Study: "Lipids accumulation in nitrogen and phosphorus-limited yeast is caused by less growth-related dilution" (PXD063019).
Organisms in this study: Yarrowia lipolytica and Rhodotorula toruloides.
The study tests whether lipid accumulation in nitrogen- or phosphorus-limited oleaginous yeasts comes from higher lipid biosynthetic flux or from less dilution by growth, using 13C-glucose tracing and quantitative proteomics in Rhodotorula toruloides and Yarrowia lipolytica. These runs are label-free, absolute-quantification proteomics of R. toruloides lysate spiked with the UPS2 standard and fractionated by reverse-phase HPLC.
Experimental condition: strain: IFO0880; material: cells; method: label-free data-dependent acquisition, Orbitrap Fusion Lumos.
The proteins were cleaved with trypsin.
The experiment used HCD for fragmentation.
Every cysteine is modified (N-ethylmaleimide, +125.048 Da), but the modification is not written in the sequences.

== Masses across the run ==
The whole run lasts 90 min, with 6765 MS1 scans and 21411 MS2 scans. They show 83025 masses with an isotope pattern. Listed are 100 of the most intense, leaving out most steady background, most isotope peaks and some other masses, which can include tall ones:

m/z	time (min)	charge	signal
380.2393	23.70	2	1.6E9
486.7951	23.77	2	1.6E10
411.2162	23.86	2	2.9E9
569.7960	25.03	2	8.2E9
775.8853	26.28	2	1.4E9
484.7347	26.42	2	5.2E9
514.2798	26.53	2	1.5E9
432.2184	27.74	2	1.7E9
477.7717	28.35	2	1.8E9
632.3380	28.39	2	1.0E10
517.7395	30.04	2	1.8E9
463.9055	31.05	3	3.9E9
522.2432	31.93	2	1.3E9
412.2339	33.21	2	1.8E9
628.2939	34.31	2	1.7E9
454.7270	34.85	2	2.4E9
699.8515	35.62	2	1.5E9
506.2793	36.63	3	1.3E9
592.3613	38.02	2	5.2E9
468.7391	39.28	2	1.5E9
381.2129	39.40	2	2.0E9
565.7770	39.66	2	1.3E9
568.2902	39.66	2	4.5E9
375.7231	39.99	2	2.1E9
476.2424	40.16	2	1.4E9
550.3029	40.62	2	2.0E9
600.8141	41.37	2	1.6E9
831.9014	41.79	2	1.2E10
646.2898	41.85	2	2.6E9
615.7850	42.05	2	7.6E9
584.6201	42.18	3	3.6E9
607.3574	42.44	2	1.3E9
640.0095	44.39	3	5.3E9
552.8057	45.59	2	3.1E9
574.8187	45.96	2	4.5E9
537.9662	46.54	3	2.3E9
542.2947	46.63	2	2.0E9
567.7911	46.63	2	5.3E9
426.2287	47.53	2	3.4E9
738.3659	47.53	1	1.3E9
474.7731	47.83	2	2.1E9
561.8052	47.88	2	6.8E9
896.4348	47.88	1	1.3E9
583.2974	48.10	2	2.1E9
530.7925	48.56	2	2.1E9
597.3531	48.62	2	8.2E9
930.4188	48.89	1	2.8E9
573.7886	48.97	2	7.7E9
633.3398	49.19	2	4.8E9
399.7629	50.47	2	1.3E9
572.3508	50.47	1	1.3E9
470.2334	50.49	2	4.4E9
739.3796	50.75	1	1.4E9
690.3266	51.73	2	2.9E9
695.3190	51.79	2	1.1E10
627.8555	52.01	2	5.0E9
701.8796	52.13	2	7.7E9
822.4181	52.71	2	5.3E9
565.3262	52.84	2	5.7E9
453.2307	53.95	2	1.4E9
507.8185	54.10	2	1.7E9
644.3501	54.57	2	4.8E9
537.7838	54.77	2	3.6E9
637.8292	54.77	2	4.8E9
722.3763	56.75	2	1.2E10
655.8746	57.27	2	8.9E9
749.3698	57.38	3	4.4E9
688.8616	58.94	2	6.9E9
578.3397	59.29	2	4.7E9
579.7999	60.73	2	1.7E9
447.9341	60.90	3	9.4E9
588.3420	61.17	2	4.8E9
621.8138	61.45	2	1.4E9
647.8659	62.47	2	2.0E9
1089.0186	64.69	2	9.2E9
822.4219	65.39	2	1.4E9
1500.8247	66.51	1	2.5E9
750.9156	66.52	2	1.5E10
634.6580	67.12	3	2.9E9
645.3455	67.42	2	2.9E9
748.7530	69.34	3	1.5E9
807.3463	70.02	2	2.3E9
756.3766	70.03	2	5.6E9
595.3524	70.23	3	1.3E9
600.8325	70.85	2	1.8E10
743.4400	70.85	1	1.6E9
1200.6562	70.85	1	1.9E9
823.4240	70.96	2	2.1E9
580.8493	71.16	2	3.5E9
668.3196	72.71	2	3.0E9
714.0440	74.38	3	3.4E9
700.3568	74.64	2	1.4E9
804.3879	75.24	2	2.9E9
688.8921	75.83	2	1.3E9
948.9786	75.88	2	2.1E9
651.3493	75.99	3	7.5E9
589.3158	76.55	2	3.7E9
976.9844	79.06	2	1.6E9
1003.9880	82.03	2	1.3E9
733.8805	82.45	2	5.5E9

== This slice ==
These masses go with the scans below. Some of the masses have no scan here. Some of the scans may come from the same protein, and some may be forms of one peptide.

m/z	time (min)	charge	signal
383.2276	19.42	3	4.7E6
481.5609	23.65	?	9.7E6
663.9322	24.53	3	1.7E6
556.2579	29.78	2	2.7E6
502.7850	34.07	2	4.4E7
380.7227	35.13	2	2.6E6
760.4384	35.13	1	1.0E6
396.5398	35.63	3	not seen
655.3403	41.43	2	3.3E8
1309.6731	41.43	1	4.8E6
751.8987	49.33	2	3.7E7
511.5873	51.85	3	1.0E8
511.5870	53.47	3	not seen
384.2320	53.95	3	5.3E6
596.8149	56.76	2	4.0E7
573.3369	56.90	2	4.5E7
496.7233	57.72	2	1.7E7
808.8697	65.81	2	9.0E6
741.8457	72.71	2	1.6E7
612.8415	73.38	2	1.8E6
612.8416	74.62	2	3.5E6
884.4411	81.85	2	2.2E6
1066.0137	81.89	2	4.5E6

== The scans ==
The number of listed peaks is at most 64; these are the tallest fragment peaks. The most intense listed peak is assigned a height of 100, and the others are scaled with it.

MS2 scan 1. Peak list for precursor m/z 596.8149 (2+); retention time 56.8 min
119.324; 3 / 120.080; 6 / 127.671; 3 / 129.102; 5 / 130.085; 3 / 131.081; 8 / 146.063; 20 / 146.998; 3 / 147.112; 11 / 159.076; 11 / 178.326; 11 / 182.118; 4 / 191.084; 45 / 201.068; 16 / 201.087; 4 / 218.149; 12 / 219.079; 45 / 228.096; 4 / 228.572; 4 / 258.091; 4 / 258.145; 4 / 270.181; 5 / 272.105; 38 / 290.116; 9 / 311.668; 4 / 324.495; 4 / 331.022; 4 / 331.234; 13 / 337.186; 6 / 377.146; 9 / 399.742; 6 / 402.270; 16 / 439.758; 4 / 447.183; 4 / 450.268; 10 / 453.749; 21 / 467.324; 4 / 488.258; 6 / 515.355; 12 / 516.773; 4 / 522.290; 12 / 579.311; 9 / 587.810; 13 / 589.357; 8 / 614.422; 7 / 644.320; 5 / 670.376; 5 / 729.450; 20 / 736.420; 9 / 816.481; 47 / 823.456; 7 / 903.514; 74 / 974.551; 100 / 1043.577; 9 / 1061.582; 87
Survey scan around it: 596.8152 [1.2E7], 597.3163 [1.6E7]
Likeliest peptide: MSASSDVLALAK (prob. 0.99)
Peak labels:
129.102 → y1-H2O
130.085 → y1-NH3
131.081 → int. SA-CO
147.112 → y1
159.076 → int. SA
191.084 → a2
201.068 → b2-H2O
218.149 → y2
219.079 → b2
272.105 → b3-H2O
290.116 → b3
331.234 → y3
377.146 → b4
399.742 → y8-H2O^2+
402.270 → y4
515.355 → y5
522.290 → y11-H2O^2+
587.810 → prec-H2O^2+
614.422 → y6
729.450 → y7
816.481 → y8
903.514 → y9
974.551 → y10
1043.577 → y11-H2O
1061.582 → y11

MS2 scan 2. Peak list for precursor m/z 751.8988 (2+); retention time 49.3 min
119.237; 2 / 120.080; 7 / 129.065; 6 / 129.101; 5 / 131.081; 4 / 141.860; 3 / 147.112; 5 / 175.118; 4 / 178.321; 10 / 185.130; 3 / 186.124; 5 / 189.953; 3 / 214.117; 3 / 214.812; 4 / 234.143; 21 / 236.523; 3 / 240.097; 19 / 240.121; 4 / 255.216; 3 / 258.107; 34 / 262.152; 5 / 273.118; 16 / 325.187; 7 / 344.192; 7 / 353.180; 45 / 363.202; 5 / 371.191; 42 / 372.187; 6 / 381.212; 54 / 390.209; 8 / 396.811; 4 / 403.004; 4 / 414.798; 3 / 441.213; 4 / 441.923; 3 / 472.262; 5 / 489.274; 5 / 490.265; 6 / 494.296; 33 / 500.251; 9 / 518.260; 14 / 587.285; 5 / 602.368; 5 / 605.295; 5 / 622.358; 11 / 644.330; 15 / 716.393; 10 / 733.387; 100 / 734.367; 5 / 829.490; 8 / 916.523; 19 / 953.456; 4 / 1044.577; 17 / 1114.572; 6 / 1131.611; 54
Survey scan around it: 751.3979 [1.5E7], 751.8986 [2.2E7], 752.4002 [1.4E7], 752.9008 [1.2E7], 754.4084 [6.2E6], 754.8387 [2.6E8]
Likeliest peptide: SANVSQSLNLVQSR (prob. 0.99)
Peak labels:
131.081 → a2
175.118 → y1
262.152 → y2
273.118 → b3
344.192 → a4
372.187 → b4
390.209 → y3
441.213 → b5-H2O
489.274 → y4
587.285 → b6
602.368 → y5
716.393 → y6
829.490 → y7
916.523 → y8
1044.577 → y9
1114.572 → y10-NH3
1131.611 → y10

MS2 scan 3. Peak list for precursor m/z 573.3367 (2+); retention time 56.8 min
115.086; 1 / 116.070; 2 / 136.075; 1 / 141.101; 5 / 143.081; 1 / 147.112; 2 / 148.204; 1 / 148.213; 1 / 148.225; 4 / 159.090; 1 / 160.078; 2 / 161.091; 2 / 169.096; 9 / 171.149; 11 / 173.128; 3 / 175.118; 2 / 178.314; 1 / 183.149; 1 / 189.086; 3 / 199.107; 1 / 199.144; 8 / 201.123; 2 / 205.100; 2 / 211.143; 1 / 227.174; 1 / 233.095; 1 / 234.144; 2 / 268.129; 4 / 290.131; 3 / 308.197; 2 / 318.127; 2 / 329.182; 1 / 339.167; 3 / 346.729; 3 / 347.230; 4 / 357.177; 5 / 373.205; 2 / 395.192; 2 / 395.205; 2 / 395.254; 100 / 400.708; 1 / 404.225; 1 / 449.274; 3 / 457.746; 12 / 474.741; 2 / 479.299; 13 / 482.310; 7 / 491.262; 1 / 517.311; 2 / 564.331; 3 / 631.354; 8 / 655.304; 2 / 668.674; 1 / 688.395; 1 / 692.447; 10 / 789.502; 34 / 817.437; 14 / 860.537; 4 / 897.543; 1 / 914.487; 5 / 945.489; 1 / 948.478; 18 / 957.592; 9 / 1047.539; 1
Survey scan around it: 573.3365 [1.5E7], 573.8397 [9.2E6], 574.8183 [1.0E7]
Likeliest peptide: STPAPPLPPIR (prob. 0.99)
Peak labels:
141.101 → int. PA-CO
161.091 → a2
169.096 → int. PA
175.118 → y1
183.149 → int. PL-CO
189.086 → b2
199.107 → int. TP
211.143 → int. PL
268.129 → b3-H2O
308.197 → int. PPL
329.182 → a4
339.167 → b4-H2O
346.729 → y6^2+
357.177 → b4
395.254 → y7^2+
479.299 → y9^2+
482.310 → y4
564.331 → prec-H2O^2+
692.447 → y6
789.502 → y7
860.537 → y8
957.592 → y9

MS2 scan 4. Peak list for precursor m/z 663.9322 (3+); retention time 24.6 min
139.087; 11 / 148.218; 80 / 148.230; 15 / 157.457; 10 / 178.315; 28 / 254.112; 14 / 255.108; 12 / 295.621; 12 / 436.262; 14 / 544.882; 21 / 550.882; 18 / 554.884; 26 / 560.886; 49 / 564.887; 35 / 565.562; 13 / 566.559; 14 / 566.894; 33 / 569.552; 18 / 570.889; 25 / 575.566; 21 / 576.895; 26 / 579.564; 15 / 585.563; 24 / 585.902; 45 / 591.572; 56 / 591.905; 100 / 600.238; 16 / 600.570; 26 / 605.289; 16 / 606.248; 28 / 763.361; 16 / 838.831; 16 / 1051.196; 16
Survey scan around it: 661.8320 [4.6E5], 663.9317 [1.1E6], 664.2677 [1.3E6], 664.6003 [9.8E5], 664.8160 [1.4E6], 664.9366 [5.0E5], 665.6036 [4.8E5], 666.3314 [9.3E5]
Likeliest peptide: no confident match

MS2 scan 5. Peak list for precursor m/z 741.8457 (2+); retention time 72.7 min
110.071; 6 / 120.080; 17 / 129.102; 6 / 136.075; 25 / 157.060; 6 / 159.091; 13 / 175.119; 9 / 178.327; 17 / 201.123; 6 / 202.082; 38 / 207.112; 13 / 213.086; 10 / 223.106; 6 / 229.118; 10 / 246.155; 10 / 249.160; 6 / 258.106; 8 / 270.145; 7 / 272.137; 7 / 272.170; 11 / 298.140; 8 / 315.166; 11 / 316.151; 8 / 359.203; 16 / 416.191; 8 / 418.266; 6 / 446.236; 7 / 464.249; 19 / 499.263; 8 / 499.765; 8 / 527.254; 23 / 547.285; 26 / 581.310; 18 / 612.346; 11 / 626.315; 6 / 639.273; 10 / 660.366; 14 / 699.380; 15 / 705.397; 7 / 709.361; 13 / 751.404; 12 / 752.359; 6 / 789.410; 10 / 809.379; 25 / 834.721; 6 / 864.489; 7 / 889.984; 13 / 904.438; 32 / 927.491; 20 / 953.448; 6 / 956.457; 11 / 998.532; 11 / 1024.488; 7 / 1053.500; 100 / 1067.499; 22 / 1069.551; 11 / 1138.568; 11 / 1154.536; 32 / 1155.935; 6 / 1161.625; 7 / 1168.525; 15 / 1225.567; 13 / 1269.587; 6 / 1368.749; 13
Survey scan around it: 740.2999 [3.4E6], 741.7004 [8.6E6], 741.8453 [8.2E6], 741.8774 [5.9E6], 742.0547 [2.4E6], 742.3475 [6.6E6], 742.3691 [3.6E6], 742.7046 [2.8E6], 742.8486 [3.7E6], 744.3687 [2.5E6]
Likeliest peptide: SNLDPFGLYDDAR (prob. 0.99)
Peak labels:
120.080 → imm. F
136.075 → imm. Y
175.119 → y1
202.082 → b2
246.155 → y2
298.140 → b3-NH3
315.166 → b3
527.254 → b5
639.273 → y5
752.359 → y6
809.379 → y7
956.457 → y8
1053.500 → y9
1168.525 → y10

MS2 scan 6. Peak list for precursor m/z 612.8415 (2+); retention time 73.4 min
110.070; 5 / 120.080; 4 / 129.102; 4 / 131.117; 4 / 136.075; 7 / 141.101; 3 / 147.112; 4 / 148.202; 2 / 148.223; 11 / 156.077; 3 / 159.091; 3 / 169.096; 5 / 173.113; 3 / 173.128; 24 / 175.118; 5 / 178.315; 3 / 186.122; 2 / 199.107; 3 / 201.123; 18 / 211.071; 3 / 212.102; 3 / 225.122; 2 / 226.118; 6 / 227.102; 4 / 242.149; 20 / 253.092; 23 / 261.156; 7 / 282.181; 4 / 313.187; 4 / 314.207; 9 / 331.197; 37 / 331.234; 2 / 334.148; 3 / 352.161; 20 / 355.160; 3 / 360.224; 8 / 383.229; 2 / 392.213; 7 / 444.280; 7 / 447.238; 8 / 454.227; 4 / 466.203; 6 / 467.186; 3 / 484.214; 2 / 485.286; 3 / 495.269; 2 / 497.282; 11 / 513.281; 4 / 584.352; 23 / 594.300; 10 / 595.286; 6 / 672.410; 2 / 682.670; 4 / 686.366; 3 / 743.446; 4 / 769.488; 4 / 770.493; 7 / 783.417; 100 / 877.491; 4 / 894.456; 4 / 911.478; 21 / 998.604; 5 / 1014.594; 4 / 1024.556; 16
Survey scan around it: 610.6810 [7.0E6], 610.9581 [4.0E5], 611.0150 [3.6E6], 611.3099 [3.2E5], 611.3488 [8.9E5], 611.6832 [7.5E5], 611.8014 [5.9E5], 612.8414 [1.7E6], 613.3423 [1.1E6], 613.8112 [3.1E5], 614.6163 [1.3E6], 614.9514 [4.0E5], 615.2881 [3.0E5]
Likeliest peptide: SILQPGCILR (prob. 0.99)
Peak labels:
173.128 → a2
175.118 → y1
201.123 → b2
314.207 → b3
392.213 → y6^2+
686.366 → y5
783.417 → y6
894.456 → y7-NH3
911.478 → y7
1024.556 → y8

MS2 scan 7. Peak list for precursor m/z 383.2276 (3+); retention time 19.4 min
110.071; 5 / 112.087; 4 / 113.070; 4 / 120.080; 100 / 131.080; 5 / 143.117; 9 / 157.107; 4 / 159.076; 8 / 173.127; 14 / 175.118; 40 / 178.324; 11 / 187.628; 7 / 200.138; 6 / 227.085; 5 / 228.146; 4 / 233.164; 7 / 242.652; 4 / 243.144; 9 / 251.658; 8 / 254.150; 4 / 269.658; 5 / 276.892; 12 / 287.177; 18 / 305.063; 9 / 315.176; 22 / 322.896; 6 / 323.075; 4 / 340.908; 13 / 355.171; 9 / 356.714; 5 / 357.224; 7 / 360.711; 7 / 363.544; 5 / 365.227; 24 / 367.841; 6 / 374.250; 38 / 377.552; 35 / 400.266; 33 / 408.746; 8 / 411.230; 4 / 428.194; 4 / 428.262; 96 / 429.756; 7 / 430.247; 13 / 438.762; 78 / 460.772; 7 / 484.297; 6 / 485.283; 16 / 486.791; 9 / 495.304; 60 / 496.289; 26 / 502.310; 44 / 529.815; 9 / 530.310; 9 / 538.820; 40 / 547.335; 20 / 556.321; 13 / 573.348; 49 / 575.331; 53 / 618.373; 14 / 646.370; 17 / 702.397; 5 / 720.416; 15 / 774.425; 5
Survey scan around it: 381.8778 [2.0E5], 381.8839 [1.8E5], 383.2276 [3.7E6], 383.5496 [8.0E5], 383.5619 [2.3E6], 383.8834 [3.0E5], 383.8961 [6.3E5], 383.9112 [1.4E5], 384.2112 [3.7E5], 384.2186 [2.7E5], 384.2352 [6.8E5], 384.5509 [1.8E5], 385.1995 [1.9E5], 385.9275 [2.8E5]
Likeliest peptide: RLSFAERIR (prob. 0.30)
Peak labels:
112.087 → imm. R-NH3
120.080 → imm. F
157.107 → y1-H2O
175.118 → y1
287.177 → y4^2+
357.224 → b3
377.552 → prec-NH3^3+
496.289 → y8^2+
547.335 → a5
556.321 → y4-NH3
573.348 → y4
575.331 → b5
774.425 → y6-NH3

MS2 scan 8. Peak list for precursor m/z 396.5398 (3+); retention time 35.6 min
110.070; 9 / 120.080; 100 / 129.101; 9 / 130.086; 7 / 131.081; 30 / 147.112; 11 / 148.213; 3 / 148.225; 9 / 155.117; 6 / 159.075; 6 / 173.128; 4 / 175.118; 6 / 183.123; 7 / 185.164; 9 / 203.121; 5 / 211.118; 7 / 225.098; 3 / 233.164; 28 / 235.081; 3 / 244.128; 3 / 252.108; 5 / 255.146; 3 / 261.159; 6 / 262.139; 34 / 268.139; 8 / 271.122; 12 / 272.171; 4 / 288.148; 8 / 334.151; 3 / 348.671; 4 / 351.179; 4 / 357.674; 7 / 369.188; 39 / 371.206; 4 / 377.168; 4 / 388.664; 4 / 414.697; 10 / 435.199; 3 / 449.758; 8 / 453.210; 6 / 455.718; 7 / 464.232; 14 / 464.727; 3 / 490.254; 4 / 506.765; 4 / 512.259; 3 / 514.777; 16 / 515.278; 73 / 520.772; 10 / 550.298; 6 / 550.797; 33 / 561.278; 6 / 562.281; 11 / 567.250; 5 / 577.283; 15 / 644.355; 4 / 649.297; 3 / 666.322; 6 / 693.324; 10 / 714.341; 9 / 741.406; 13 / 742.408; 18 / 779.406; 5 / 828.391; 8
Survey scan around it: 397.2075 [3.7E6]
Likeliest peptide: FLVNHSIDDK (prob. 0.99)
Peak labels:
110.070 → imm. H
120.080 → imm. F
129.101 → y1-H2O
130.086 → y1-NH3
147.112 → y1
225.098 → int. HS
233.164 → a2
244.128 → y2-H2O
252.108 → int. NH
261.159 → b2
262.139 → y2
348.671 → y6-H2O^2+
351.179 → int. VNH
357.674 → y6^2+
377.168 → y3
414.697 → y7^2+
453.210 → int. HSID
455.718 → y8-NH3^2+
464.232 → y8^2+
490.254 → y4
512.259 → y9-NH3^2+
520.772 → y9^2+
577.283 → y5
714.341 → y6
828.391 → y7

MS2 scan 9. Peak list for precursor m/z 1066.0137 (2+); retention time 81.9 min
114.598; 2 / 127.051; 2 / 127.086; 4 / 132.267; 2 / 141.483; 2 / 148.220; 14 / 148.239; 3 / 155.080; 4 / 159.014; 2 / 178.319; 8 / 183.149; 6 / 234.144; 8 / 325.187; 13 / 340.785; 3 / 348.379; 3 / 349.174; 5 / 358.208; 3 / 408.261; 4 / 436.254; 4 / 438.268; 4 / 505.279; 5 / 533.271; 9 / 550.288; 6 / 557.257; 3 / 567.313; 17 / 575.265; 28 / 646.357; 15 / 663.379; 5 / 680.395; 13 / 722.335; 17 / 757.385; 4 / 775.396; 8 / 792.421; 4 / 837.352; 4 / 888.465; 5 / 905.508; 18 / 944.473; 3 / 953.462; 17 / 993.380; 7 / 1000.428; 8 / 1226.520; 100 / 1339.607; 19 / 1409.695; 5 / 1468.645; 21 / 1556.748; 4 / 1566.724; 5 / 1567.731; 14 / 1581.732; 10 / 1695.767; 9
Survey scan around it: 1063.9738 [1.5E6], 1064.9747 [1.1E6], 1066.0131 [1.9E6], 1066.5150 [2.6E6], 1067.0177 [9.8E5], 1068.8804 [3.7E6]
Likeliest peptide: GPAPLNLEIPEYDFPEDSK (prob. 0.99)
Peak labels:
127.086 → a2
155.080 → b2
234.144 → y2
325.187 → int. PLN
349.174 → y3
408.261 → a5
436.254 → b5
438.268 → int. PLNL
533.271 → b6-NH3
550.288 → b6
557.257 → y5-H2O
567.313 → int. PLNLE
575.265 → y5
646.357 → b7-NH3
663.379 → b7
680.395 → int. PLNLEI
722.335 → y6
775.396 → b8-NH3
792.421 → b8
837.352 → y7
905.508 → b9
953.462 → y16^2+
1000.428 → y8
1226.520 → y10
1339.607 → y11
1409.695 → b13
1468.645 → y12
1556.748 → b14
1581.732 → y13
1695.767 → y14

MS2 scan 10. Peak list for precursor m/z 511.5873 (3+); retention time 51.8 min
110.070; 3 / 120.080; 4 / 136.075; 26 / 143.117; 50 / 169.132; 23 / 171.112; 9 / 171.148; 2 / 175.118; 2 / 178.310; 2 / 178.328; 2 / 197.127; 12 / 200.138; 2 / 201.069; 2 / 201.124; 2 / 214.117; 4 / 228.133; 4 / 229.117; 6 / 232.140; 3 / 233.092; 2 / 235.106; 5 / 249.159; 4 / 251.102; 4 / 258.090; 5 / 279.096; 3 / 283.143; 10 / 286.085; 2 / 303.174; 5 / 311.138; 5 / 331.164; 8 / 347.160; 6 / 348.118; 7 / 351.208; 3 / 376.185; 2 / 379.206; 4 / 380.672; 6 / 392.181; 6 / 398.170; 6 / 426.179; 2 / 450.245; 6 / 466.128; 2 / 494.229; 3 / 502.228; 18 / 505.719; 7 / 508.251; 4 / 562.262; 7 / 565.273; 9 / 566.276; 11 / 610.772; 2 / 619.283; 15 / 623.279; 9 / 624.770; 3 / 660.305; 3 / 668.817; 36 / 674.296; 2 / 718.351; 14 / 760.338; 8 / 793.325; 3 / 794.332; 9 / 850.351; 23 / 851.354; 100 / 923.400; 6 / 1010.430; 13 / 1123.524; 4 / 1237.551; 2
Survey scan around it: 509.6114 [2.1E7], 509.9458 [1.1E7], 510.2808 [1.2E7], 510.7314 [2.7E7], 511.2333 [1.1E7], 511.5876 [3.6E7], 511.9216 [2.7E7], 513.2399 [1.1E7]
Likeliest peptide: PVVNLSYHDEFGR (prob. 0.99)
Peak labels:
110.070 → imm. H
120.080 → imm. F
136.075 → imm. Y
169.132 → a2
175.118 → y1
197.127 → b2
232.140 → y2
379.206 → y3
380.672 → y6^2+
505.719 → y8^2+
508.251 → y4
562.262 → y9^2+
610.772 → y10-NH3^2+
619.283 → y10^2+
623.279 → y5
660.305 → y11-NH3^2+
668.817 → y11^2+
718.351 → y12^2+
760.338 → y6
923.400 → y7
1010.430 → y8
1123.524 → y9
1237.551 → y10

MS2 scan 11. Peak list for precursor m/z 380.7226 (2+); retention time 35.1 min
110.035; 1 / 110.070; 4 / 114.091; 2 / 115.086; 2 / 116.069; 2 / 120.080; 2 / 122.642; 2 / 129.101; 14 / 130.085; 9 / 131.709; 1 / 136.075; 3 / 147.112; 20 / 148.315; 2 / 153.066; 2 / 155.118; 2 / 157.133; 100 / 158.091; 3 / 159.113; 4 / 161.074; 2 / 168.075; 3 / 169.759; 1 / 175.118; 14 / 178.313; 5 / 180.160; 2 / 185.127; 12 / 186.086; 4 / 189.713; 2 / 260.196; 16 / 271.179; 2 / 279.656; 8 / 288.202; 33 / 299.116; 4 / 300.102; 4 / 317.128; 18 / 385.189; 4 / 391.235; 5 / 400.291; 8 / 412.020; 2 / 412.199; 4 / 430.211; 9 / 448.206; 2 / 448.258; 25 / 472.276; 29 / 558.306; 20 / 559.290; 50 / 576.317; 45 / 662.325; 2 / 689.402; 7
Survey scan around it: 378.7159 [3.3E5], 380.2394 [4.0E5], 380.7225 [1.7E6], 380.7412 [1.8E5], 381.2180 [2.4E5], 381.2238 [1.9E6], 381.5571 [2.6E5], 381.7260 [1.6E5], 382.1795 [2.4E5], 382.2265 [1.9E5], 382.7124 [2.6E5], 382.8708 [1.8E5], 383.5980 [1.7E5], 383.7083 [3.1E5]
Likeliest peptide: AIQGMLK (prob. 0.95)
Peak labels:
129.101 → y1-H2O
130.085 → y1-NH3
147.112 → y1
157.133 → a2
158.091 → int. QG-CO
185.127 → b2
186.086 → int. QG
260.196 → y2
317.128 → int. QGM
391.235 → y3
430.211 → int. IQGM
448.258 → y4
559.290 → y5-NH3
576.317 → y5
689.402 → y6

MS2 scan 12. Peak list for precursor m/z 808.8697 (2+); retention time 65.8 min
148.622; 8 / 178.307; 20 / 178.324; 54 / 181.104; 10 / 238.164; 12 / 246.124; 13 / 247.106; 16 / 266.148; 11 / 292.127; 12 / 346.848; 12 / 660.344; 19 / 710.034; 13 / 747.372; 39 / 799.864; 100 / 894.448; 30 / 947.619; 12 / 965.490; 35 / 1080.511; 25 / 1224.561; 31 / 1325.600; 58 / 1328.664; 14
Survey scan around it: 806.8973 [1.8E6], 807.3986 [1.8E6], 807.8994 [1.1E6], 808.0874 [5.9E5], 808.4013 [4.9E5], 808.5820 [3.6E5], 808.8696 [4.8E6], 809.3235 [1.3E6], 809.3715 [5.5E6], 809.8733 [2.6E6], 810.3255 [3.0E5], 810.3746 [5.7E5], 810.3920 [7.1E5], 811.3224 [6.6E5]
Likeliest peptide: QYTGSDAFSWAEVR (prob. 0.99)
Peak labels:
292.127 → b2
660.344 → y5
747.372 → y6
799.864 → prec-H2O^2+
894.448 → y7
965.490 → y8
1080.511 → y9
1224.561 → y11
1325.600 → y12

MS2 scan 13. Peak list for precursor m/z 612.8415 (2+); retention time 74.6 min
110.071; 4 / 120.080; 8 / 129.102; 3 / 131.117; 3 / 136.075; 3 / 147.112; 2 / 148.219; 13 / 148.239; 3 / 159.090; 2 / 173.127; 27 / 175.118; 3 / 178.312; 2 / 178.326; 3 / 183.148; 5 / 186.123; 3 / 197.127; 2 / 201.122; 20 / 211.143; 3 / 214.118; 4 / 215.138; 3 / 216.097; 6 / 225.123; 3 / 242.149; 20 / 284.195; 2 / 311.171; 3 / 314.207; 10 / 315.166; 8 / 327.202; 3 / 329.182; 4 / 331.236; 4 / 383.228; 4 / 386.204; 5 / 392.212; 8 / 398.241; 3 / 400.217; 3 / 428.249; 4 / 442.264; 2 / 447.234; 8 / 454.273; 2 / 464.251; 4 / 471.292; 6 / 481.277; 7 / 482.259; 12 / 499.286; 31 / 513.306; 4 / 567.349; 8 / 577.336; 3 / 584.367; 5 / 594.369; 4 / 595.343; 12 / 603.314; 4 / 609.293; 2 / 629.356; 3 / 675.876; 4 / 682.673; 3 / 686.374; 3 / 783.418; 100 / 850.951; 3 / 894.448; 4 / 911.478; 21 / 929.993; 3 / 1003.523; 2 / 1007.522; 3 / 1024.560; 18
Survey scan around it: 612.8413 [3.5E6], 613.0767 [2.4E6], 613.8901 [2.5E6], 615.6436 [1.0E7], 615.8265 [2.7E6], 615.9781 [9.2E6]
Same precursor as scan 6. The peaks in common include scan 6's b2, b3, y1, y5, y6, y6^2+, y7 and y8.
Likeliest peptide: SILQPGCILR (prob. 0.99)
Peak labels:
173.127 → a2
175.118 → y1
201.122 → b2
242.149 → int. LQ
314.207 → b3
392.212 → y6^2+
442.264 → b4
686.374 → y5
783.418 → y6
894.448 → y7-NH3
911.478 → y7
1007.522 → y8-NH3
1024.560 → y8

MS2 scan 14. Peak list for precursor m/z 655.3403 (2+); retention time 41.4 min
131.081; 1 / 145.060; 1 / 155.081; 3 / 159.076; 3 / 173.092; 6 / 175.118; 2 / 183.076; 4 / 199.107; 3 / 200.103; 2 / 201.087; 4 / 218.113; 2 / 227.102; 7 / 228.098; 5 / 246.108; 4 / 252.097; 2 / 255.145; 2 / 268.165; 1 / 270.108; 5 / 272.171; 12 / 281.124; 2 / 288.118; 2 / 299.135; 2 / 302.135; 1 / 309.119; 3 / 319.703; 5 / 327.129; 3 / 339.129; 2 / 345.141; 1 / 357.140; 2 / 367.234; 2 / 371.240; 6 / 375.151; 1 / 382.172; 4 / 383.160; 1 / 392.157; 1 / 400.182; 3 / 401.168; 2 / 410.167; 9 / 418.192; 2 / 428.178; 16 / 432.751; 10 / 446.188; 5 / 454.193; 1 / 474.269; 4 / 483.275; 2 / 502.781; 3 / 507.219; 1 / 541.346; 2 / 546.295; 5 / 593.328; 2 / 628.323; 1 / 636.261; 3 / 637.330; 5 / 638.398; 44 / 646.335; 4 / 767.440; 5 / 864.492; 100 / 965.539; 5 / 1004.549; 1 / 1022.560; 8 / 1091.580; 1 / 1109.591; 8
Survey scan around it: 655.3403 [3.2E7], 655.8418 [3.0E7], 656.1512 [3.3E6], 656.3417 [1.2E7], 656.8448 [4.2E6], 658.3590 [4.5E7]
Likeliest peptide: EASGTPEPGLVPR (prob. 0.99)
Peak labels:
131.081 → int. AS-CO
145.060 → int. SG
155.081 → int. PG
159.076 → int. AS
173.092 → a2
175.118 → y1
183.076 → b2-H2O
199.107 → int. TP
201.087 → b2
227.102 → int. PE
228.098 → int. SGT-H2O
246.108 → int. SGT
255.145 → y2-NH3
268.165 → int. PGL
270.108 → b3-H2O
272.171 → y2
288.118 → b3
319.703 → y6^2+
327.129 → b4-H2O
345.141 → b4
367.234 → int. PGLV
371.240 → y3
418.192 → a5
428.178 → b5-H2O
432.751 → y8^2+
446.188 → b5
474.269 → y9-H2O^2+
483.275 → y9^2+
502.781 → y10-H2O^2+
541.346 → y5
546.295 → y11-H2O^2+
593.328 → int. PEPGLV
638.398 → y6
646.335 → prec-H2O^2+
767.440 → y7
864.492 → y8
965.539 → y9
1004.549 → y10-H2O
1022.560 → y10
1091.580 → y11-H2O
1109.591 → y11

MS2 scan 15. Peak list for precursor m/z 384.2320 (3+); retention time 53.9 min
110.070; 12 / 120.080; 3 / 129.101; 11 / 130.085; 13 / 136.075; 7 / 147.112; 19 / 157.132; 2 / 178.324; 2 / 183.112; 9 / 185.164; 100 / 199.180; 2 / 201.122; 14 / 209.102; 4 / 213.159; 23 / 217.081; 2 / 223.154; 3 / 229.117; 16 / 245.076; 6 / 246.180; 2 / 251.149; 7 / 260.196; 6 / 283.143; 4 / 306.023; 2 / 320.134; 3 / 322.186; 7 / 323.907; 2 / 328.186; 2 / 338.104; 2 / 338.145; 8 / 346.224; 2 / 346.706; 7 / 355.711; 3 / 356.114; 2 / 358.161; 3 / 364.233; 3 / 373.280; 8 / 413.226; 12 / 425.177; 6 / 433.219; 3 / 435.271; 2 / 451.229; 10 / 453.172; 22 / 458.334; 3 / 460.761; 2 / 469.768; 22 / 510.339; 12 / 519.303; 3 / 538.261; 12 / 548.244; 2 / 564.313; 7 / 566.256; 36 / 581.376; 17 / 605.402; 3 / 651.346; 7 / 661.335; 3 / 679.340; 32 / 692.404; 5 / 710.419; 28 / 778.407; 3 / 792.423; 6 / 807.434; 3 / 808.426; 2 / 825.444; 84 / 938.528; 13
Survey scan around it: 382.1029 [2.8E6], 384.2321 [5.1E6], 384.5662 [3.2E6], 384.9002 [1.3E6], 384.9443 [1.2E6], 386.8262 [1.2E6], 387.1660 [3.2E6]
Likeliest peptide: IVLDEAHLIK (prob. 0.99)
Peak labels:
110.070 → imm. H
129.101 → y1-H2O
130.085 → y1-NH3
147.112 → y1
185.164 → a2
201.122 → int. LD-CO
209.102 → int. AH
213.159 → b2
217.081 → int. DE-CO
223.154 → int. HL-CO
229.117 → int. LD
245.076 → int. DE
251.149 → int. HL
260.196 → y2
320.134 → int. EAH-H2O
322.186 → int. AHL
328.186 → int. VLD
338.145 → int. EAH
346.706 → y6-H2O^2+
355.711 → y6^2+
358.161 → int. LDE
364.233 → int. HLI
373.280 → y3
413.226 → y7^2+
435.271 → int. AHLI
451.229 → int. EAHL
453.172 → int. DEAH
460.761 → y8-H2O^2+
469.768 → y8^2+
510.339 → y4
519.303 → y9^2+
581.376 → y5
692.404 → y6-H2O
710.419 → y6
778.407 → b7
807.434 → y7-H2O
825.444 → y7
938.528 → y8

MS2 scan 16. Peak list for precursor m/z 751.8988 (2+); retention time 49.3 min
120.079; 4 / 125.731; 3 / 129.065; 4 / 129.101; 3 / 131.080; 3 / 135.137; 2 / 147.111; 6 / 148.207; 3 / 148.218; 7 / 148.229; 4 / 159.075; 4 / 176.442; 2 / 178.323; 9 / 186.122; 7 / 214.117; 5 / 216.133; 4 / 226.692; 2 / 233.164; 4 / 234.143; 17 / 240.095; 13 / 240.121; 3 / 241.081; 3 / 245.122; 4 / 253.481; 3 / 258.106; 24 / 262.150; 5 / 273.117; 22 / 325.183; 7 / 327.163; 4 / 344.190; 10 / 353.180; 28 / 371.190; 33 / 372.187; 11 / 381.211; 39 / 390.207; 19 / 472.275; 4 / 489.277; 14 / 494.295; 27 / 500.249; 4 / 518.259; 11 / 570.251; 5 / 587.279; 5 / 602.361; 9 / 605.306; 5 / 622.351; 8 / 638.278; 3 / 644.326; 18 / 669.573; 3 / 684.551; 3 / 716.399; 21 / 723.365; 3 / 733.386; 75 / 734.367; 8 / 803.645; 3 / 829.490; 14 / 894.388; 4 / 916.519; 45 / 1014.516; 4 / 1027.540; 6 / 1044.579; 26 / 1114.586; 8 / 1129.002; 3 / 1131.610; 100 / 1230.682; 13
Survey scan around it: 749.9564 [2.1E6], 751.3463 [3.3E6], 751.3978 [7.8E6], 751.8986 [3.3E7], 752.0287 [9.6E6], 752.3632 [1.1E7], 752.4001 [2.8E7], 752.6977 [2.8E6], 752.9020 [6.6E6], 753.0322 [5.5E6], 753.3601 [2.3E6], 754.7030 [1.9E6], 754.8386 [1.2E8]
Same precursor as scan 2 and at about the same time. Shared peaks include scan 2's y3, y4, y5, y6, y7, y8, y9 and y10.
Likeliest peptide: SANVSQSLNLVQSR (prob. 0.99)
Peak labels:
131.080 → a2
159.075 → b2
186.122 → int. NV-CO
214.117 → int. NV
245.122 → a3
262.150 → y2
273.117 → b3
344.190 → a4
372.187 → b4
390.207 → y3
489.277 → y4
570.251 → b6-NH3
587.279 → b6
602.361 → y5
716.399 → y6
829.490 → y7
916.519 → y8
1014.516 → b10
1027.540 → y9-NH3
1044.579 → y9
1114.586 → y10-NH3
1131.610 → y10
1230.682 → y11

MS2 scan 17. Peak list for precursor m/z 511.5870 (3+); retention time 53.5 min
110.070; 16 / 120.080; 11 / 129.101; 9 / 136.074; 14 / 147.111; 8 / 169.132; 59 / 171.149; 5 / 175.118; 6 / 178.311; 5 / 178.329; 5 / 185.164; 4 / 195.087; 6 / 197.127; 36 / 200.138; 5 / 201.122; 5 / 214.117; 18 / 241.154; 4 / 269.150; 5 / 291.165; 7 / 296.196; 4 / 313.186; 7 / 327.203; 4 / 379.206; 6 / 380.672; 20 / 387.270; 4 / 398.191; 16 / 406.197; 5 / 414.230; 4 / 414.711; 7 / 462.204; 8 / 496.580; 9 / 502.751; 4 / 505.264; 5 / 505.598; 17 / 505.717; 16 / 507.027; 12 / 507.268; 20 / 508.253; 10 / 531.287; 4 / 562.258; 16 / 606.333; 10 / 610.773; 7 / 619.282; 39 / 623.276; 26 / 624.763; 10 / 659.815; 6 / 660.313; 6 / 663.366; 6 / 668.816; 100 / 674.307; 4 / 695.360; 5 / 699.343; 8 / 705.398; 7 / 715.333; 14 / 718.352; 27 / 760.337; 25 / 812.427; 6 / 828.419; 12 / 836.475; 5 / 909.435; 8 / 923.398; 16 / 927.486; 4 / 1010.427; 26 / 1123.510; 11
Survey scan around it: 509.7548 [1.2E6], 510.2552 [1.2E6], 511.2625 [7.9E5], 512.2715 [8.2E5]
The same precursor as scan 10, but 2 min later. The peaks in common include that scan's y7, y8, y8^2+, y9, y9^2+, y10^2+, y11^2+ and y12^2+.
Likeliest peptide: PVVNLSYHDEFGR (prob. 0.99)
Peak labels:
110.070 → imm. H
120.080 → imm. F
136.074 → imm. Y
169.132 → a2
175.118 → y1
197.127 → b2
201.122 → int. LS
214.117 → int. VN
296.196 → b3
313.186 → int. VVN
327.203 → int. VNL
379.206 → y3
380.672 → y6^2+
414.230 → int. VNLS
462.204 → y7^2+
505.717 → y8^2+
508.253 → y4
562.258 → y9^2+
610.773 → y10-NH3^2+
619.282 → y10^2+
623.276 → y5
659.815 → y11-H2O^2+
660.313 → y11-NH3^2+
668.816 → y11^2+
718.352 → y12^2+
760.337 → y6
923.398 → y7
1010.427 → y8
1123.510 → y9

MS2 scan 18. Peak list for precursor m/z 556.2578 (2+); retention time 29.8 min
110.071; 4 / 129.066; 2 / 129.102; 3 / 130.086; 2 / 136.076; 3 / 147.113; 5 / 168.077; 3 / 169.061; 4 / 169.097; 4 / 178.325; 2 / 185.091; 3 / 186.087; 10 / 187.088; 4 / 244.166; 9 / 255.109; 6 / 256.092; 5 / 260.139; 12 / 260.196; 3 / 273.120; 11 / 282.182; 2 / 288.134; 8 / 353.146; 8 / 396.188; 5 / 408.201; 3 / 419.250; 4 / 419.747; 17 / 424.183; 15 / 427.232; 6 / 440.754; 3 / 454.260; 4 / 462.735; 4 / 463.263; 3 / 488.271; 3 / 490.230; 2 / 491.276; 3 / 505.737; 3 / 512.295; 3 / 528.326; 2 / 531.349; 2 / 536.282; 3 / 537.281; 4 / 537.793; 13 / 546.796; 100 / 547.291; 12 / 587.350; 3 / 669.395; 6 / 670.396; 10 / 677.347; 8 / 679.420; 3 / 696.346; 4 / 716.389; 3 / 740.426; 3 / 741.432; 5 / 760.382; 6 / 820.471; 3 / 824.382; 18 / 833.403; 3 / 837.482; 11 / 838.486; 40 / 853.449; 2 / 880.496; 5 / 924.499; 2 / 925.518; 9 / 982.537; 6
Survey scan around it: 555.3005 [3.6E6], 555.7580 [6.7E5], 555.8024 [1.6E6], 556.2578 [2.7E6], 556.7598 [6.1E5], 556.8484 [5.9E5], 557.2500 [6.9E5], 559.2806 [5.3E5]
Likeliest peptide: TWM[Oxidation]TSNDIK (prob. 0.90)
Peak labels:
129.102 → y1-H2O
130.086 → y1-NH3
147.113 → y1
260.139 → a2
260.196 → y2
288.134 → b2
505.737 → y8^2+
677.347 → y6
760.382 → y7-CH4SO
824.382 → y7
Probable co-eluting peptide: QGSPALPAGSPK, charge 2, m/z 555.30; its peaks: b2 186.087, y2 244.166, b3 273.120, y7 669.395, y8 740.426, y9 837.482

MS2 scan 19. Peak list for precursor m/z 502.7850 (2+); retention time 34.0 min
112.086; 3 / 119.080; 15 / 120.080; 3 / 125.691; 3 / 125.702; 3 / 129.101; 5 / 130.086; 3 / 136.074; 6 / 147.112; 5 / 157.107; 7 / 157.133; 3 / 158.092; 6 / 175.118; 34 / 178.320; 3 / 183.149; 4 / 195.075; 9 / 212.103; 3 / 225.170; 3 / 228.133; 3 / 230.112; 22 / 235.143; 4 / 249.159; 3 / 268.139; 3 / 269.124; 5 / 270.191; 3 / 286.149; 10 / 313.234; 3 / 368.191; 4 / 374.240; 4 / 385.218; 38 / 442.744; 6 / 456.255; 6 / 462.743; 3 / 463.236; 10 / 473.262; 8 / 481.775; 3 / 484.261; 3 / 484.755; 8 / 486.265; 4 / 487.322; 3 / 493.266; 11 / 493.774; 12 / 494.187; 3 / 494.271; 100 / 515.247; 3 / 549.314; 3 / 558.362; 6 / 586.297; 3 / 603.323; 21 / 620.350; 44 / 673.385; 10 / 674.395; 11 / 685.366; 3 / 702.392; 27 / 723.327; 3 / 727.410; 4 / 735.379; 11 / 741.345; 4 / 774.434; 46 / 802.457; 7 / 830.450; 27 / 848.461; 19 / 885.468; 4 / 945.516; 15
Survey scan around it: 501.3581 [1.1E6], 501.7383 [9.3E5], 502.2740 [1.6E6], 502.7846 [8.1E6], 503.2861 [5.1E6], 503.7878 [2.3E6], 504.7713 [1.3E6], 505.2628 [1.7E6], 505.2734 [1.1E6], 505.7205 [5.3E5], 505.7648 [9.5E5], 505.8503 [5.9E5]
Likeliest peptide: RLDAFVQR (prob. 0.99)
Peak labels:
112.086 → imm. R-NH3
120.080 → imm. F
157.107 → y1-H2O
158.092 → y1-NH3
175.118 → y1
228.133 → int. VQ
270.191 → b2
286.149 → y2-NH3
368.191 → y6^2+
385.218 → b3
456.255 → b4
493.774 → prec-H2O^2+
494.271 → prec-NH3^2+
549.314 → y4
586.297 → b5-NH3
603.323 → b5
620.350 → y5
674.395 → a6
685.366 → b6-NH3
702.392 → b6
735.379 → y6
802.457 → a7
830.450 → b7
848.461 → y7

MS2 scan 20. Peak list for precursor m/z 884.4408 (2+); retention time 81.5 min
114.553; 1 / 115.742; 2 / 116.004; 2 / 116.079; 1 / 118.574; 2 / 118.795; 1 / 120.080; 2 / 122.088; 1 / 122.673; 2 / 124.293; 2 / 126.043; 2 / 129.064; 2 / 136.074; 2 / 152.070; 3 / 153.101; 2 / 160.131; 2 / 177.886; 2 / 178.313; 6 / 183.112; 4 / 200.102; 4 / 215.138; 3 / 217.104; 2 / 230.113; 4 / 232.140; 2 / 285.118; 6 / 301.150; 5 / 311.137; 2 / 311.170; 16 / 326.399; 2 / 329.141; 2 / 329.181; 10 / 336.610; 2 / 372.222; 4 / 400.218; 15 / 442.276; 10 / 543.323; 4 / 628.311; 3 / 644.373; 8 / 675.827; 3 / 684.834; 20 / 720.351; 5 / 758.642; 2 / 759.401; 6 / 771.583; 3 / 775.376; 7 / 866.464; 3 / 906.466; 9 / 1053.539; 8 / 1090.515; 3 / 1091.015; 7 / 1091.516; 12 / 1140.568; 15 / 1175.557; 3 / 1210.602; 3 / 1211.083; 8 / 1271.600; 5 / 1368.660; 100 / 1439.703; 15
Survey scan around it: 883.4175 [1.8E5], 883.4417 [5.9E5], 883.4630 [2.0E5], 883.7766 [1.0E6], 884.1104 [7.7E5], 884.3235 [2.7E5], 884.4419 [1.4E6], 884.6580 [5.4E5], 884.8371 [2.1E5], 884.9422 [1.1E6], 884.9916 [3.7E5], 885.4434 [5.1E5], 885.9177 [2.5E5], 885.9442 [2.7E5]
Likeliest peptide: VTQAPMSFFDTTPLGR (prob. 0.99)
Peak labels:
120.080 → imm. F
183.112 → b2-H2O
200.102 → int. QA
230.113 → int. TQ
232.140 → y2
301.150 → int. TQA
311.170 → b3-H2O
329.181 → b3
372.222 → a4
400.218 → b4
442.276 → y4
543.323 → y5
628.311 → b6
644.373 → y6
675.827 → y12-H2O^2+
684.834 → y12^2+
720.351 → y13^2+
759.401 → y7
775.376 → y14-H2O^2+
906.466 → y8
1053.539 → y9
1140.568 → y10
1271.600 → y11
1368.660 → y12
1439.703 → y13

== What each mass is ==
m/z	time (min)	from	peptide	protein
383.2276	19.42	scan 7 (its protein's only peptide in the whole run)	RLSFAERIR (only a guess)	SLD2, if the peptide is right (rests on one peptide)
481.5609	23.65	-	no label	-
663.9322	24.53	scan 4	no label	-
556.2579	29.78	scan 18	TWM[Oxidation]TSNDIK	General negative regulator of transcription subunit (A0A0K3CKE2)
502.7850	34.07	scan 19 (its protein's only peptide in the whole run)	RLDAFVQR	DIS3-like exonuclease 2 (A0A0K3CRX3) (rests on one peptide)
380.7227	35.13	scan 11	AIQGMLK	ABC transporter (A0A2T0AHY5)
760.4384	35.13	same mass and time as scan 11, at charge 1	AIQGMLK	ABC transporter (A0A2T0AHY5)
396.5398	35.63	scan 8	FLVNHSIDDK	BY PROTMAP: gi|472582699|gb|EMS20377.1| DNA repair protein rad5 [Rhodosporidium toruloides NP11] gi|647398979|emb|CDR43343.1| RHTO0S08e00232g1_1 [Rhodosporidium toruloides] (A0A0K3CI20)
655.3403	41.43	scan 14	EASGTPEPGLVPR	SART-1 protein (A0A0K3CVB0)
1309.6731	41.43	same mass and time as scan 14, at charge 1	EASGTPEPGLVPR	SART-1 protein (A0A0K3CVB0)
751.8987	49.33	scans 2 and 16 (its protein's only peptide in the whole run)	SANVSQSLNLVQSR	Alpha/Beta hydrolase fold (A0A0K3CFL3) (rests on one peptide)
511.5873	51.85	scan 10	PVVNLSYHDEFGR	SART-1 protein (A0A0K3CVB0)
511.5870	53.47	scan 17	PVVNLSYHDEFGR	SART-1 protein (A0A0K3CVB0)
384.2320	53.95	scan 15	IVLDEAHLIK	BY PROTMAP: gi|472582699|gb|EMS20377.1| DNA repair protein rad5 [Rhodosporidium toruloides NP11] gi|647398979|emb|CDR43343.1| RHTO0S08e00232g1_1 [Rhodosporidium toruloides] (A0A0K3CI20)
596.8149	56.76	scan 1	MSASSDVLALAK	Cytochrome b-c1 complex subunit Rieske, mitochondrial (A0A0K3CGZ5)
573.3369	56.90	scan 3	STPAPPLPPIR	General negative regulator of transcription subunit (A0A0K3CKE2)
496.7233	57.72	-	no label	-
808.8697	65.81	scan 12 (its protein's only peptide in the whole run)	QYTGSDAFSWAEVR	MFS general substrate transporter (A0A2T0A2H4) (rests on one peptide)
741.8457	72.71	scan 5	SNLDPFGLYDDAR	ABC transporter (A0A2T0AHY5)
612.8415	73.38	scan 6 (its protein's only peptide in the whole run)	SILQPGCILR	Dynactin subunit 5 (A0A0K3CJZ0) (rests on one peptide)
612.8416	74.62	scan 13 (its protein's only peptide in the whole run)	SILQPGCILR	Dynactin subunit 5 (A0A0K3CJZ0) (rests on one peptide)
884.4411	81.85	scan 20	VTQAPMSFFDTTPLGR	ABC transporter (A0A2T0AHY5)
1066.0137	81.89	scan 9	GPAPLNLEIPEYDFPEDSK	Cytochrome b-c1 complex subunit Rieske, mitochondrial (A0A0K3CGZ5)

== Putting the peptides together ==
- Scans 1 and 9: 2 peptides of Cytochrome b-c1 complex subunit Rieske, mitochondrial (FGENESH: predicted gene_4.93, A0A0K3CGZ5). These scans cover residues 144-155 and 256-274 of its 278 residues.
- Scans 3 and 18: 2 peptides of General negative regulator of transcription subunit (FGENESH: predicted gene_6.469, A0A0K3CKE2). These scans cover residues 57-65 and 324-334 of its 636 residues.
- Scans 5, 11 and 20: 3 peptides of ABC transporter (AAT19DRAFT_8693, A0A2T0AHY5). These scans cover residues 739-745, 946-961 and 1277-1289 of its 1441 residues.
- Scans 8 and 15: 2 peptides of BY PROTMAP: gi|472582699|gb|EMS20377.1| DNA repair protein rad5 [Rhodosporidium toruloides NP11] gi|647398979|emb|CDR43343.1| RHTO0S08e00232g1_1 [Rhodosporidium toruloides] (FGENESH: predicted gene_5.262, A0A0K3CI20). These scans cover residues 608-617 and 1174-1183 of its 1221 residues.
- Scans 10, 14 and 17: 2 peptides of SART-1 protein (FGENESH: predicted gene_16.133, A0A0K3CVB0). These scans cover residues 676-688 and 823-835 of its 893 residues.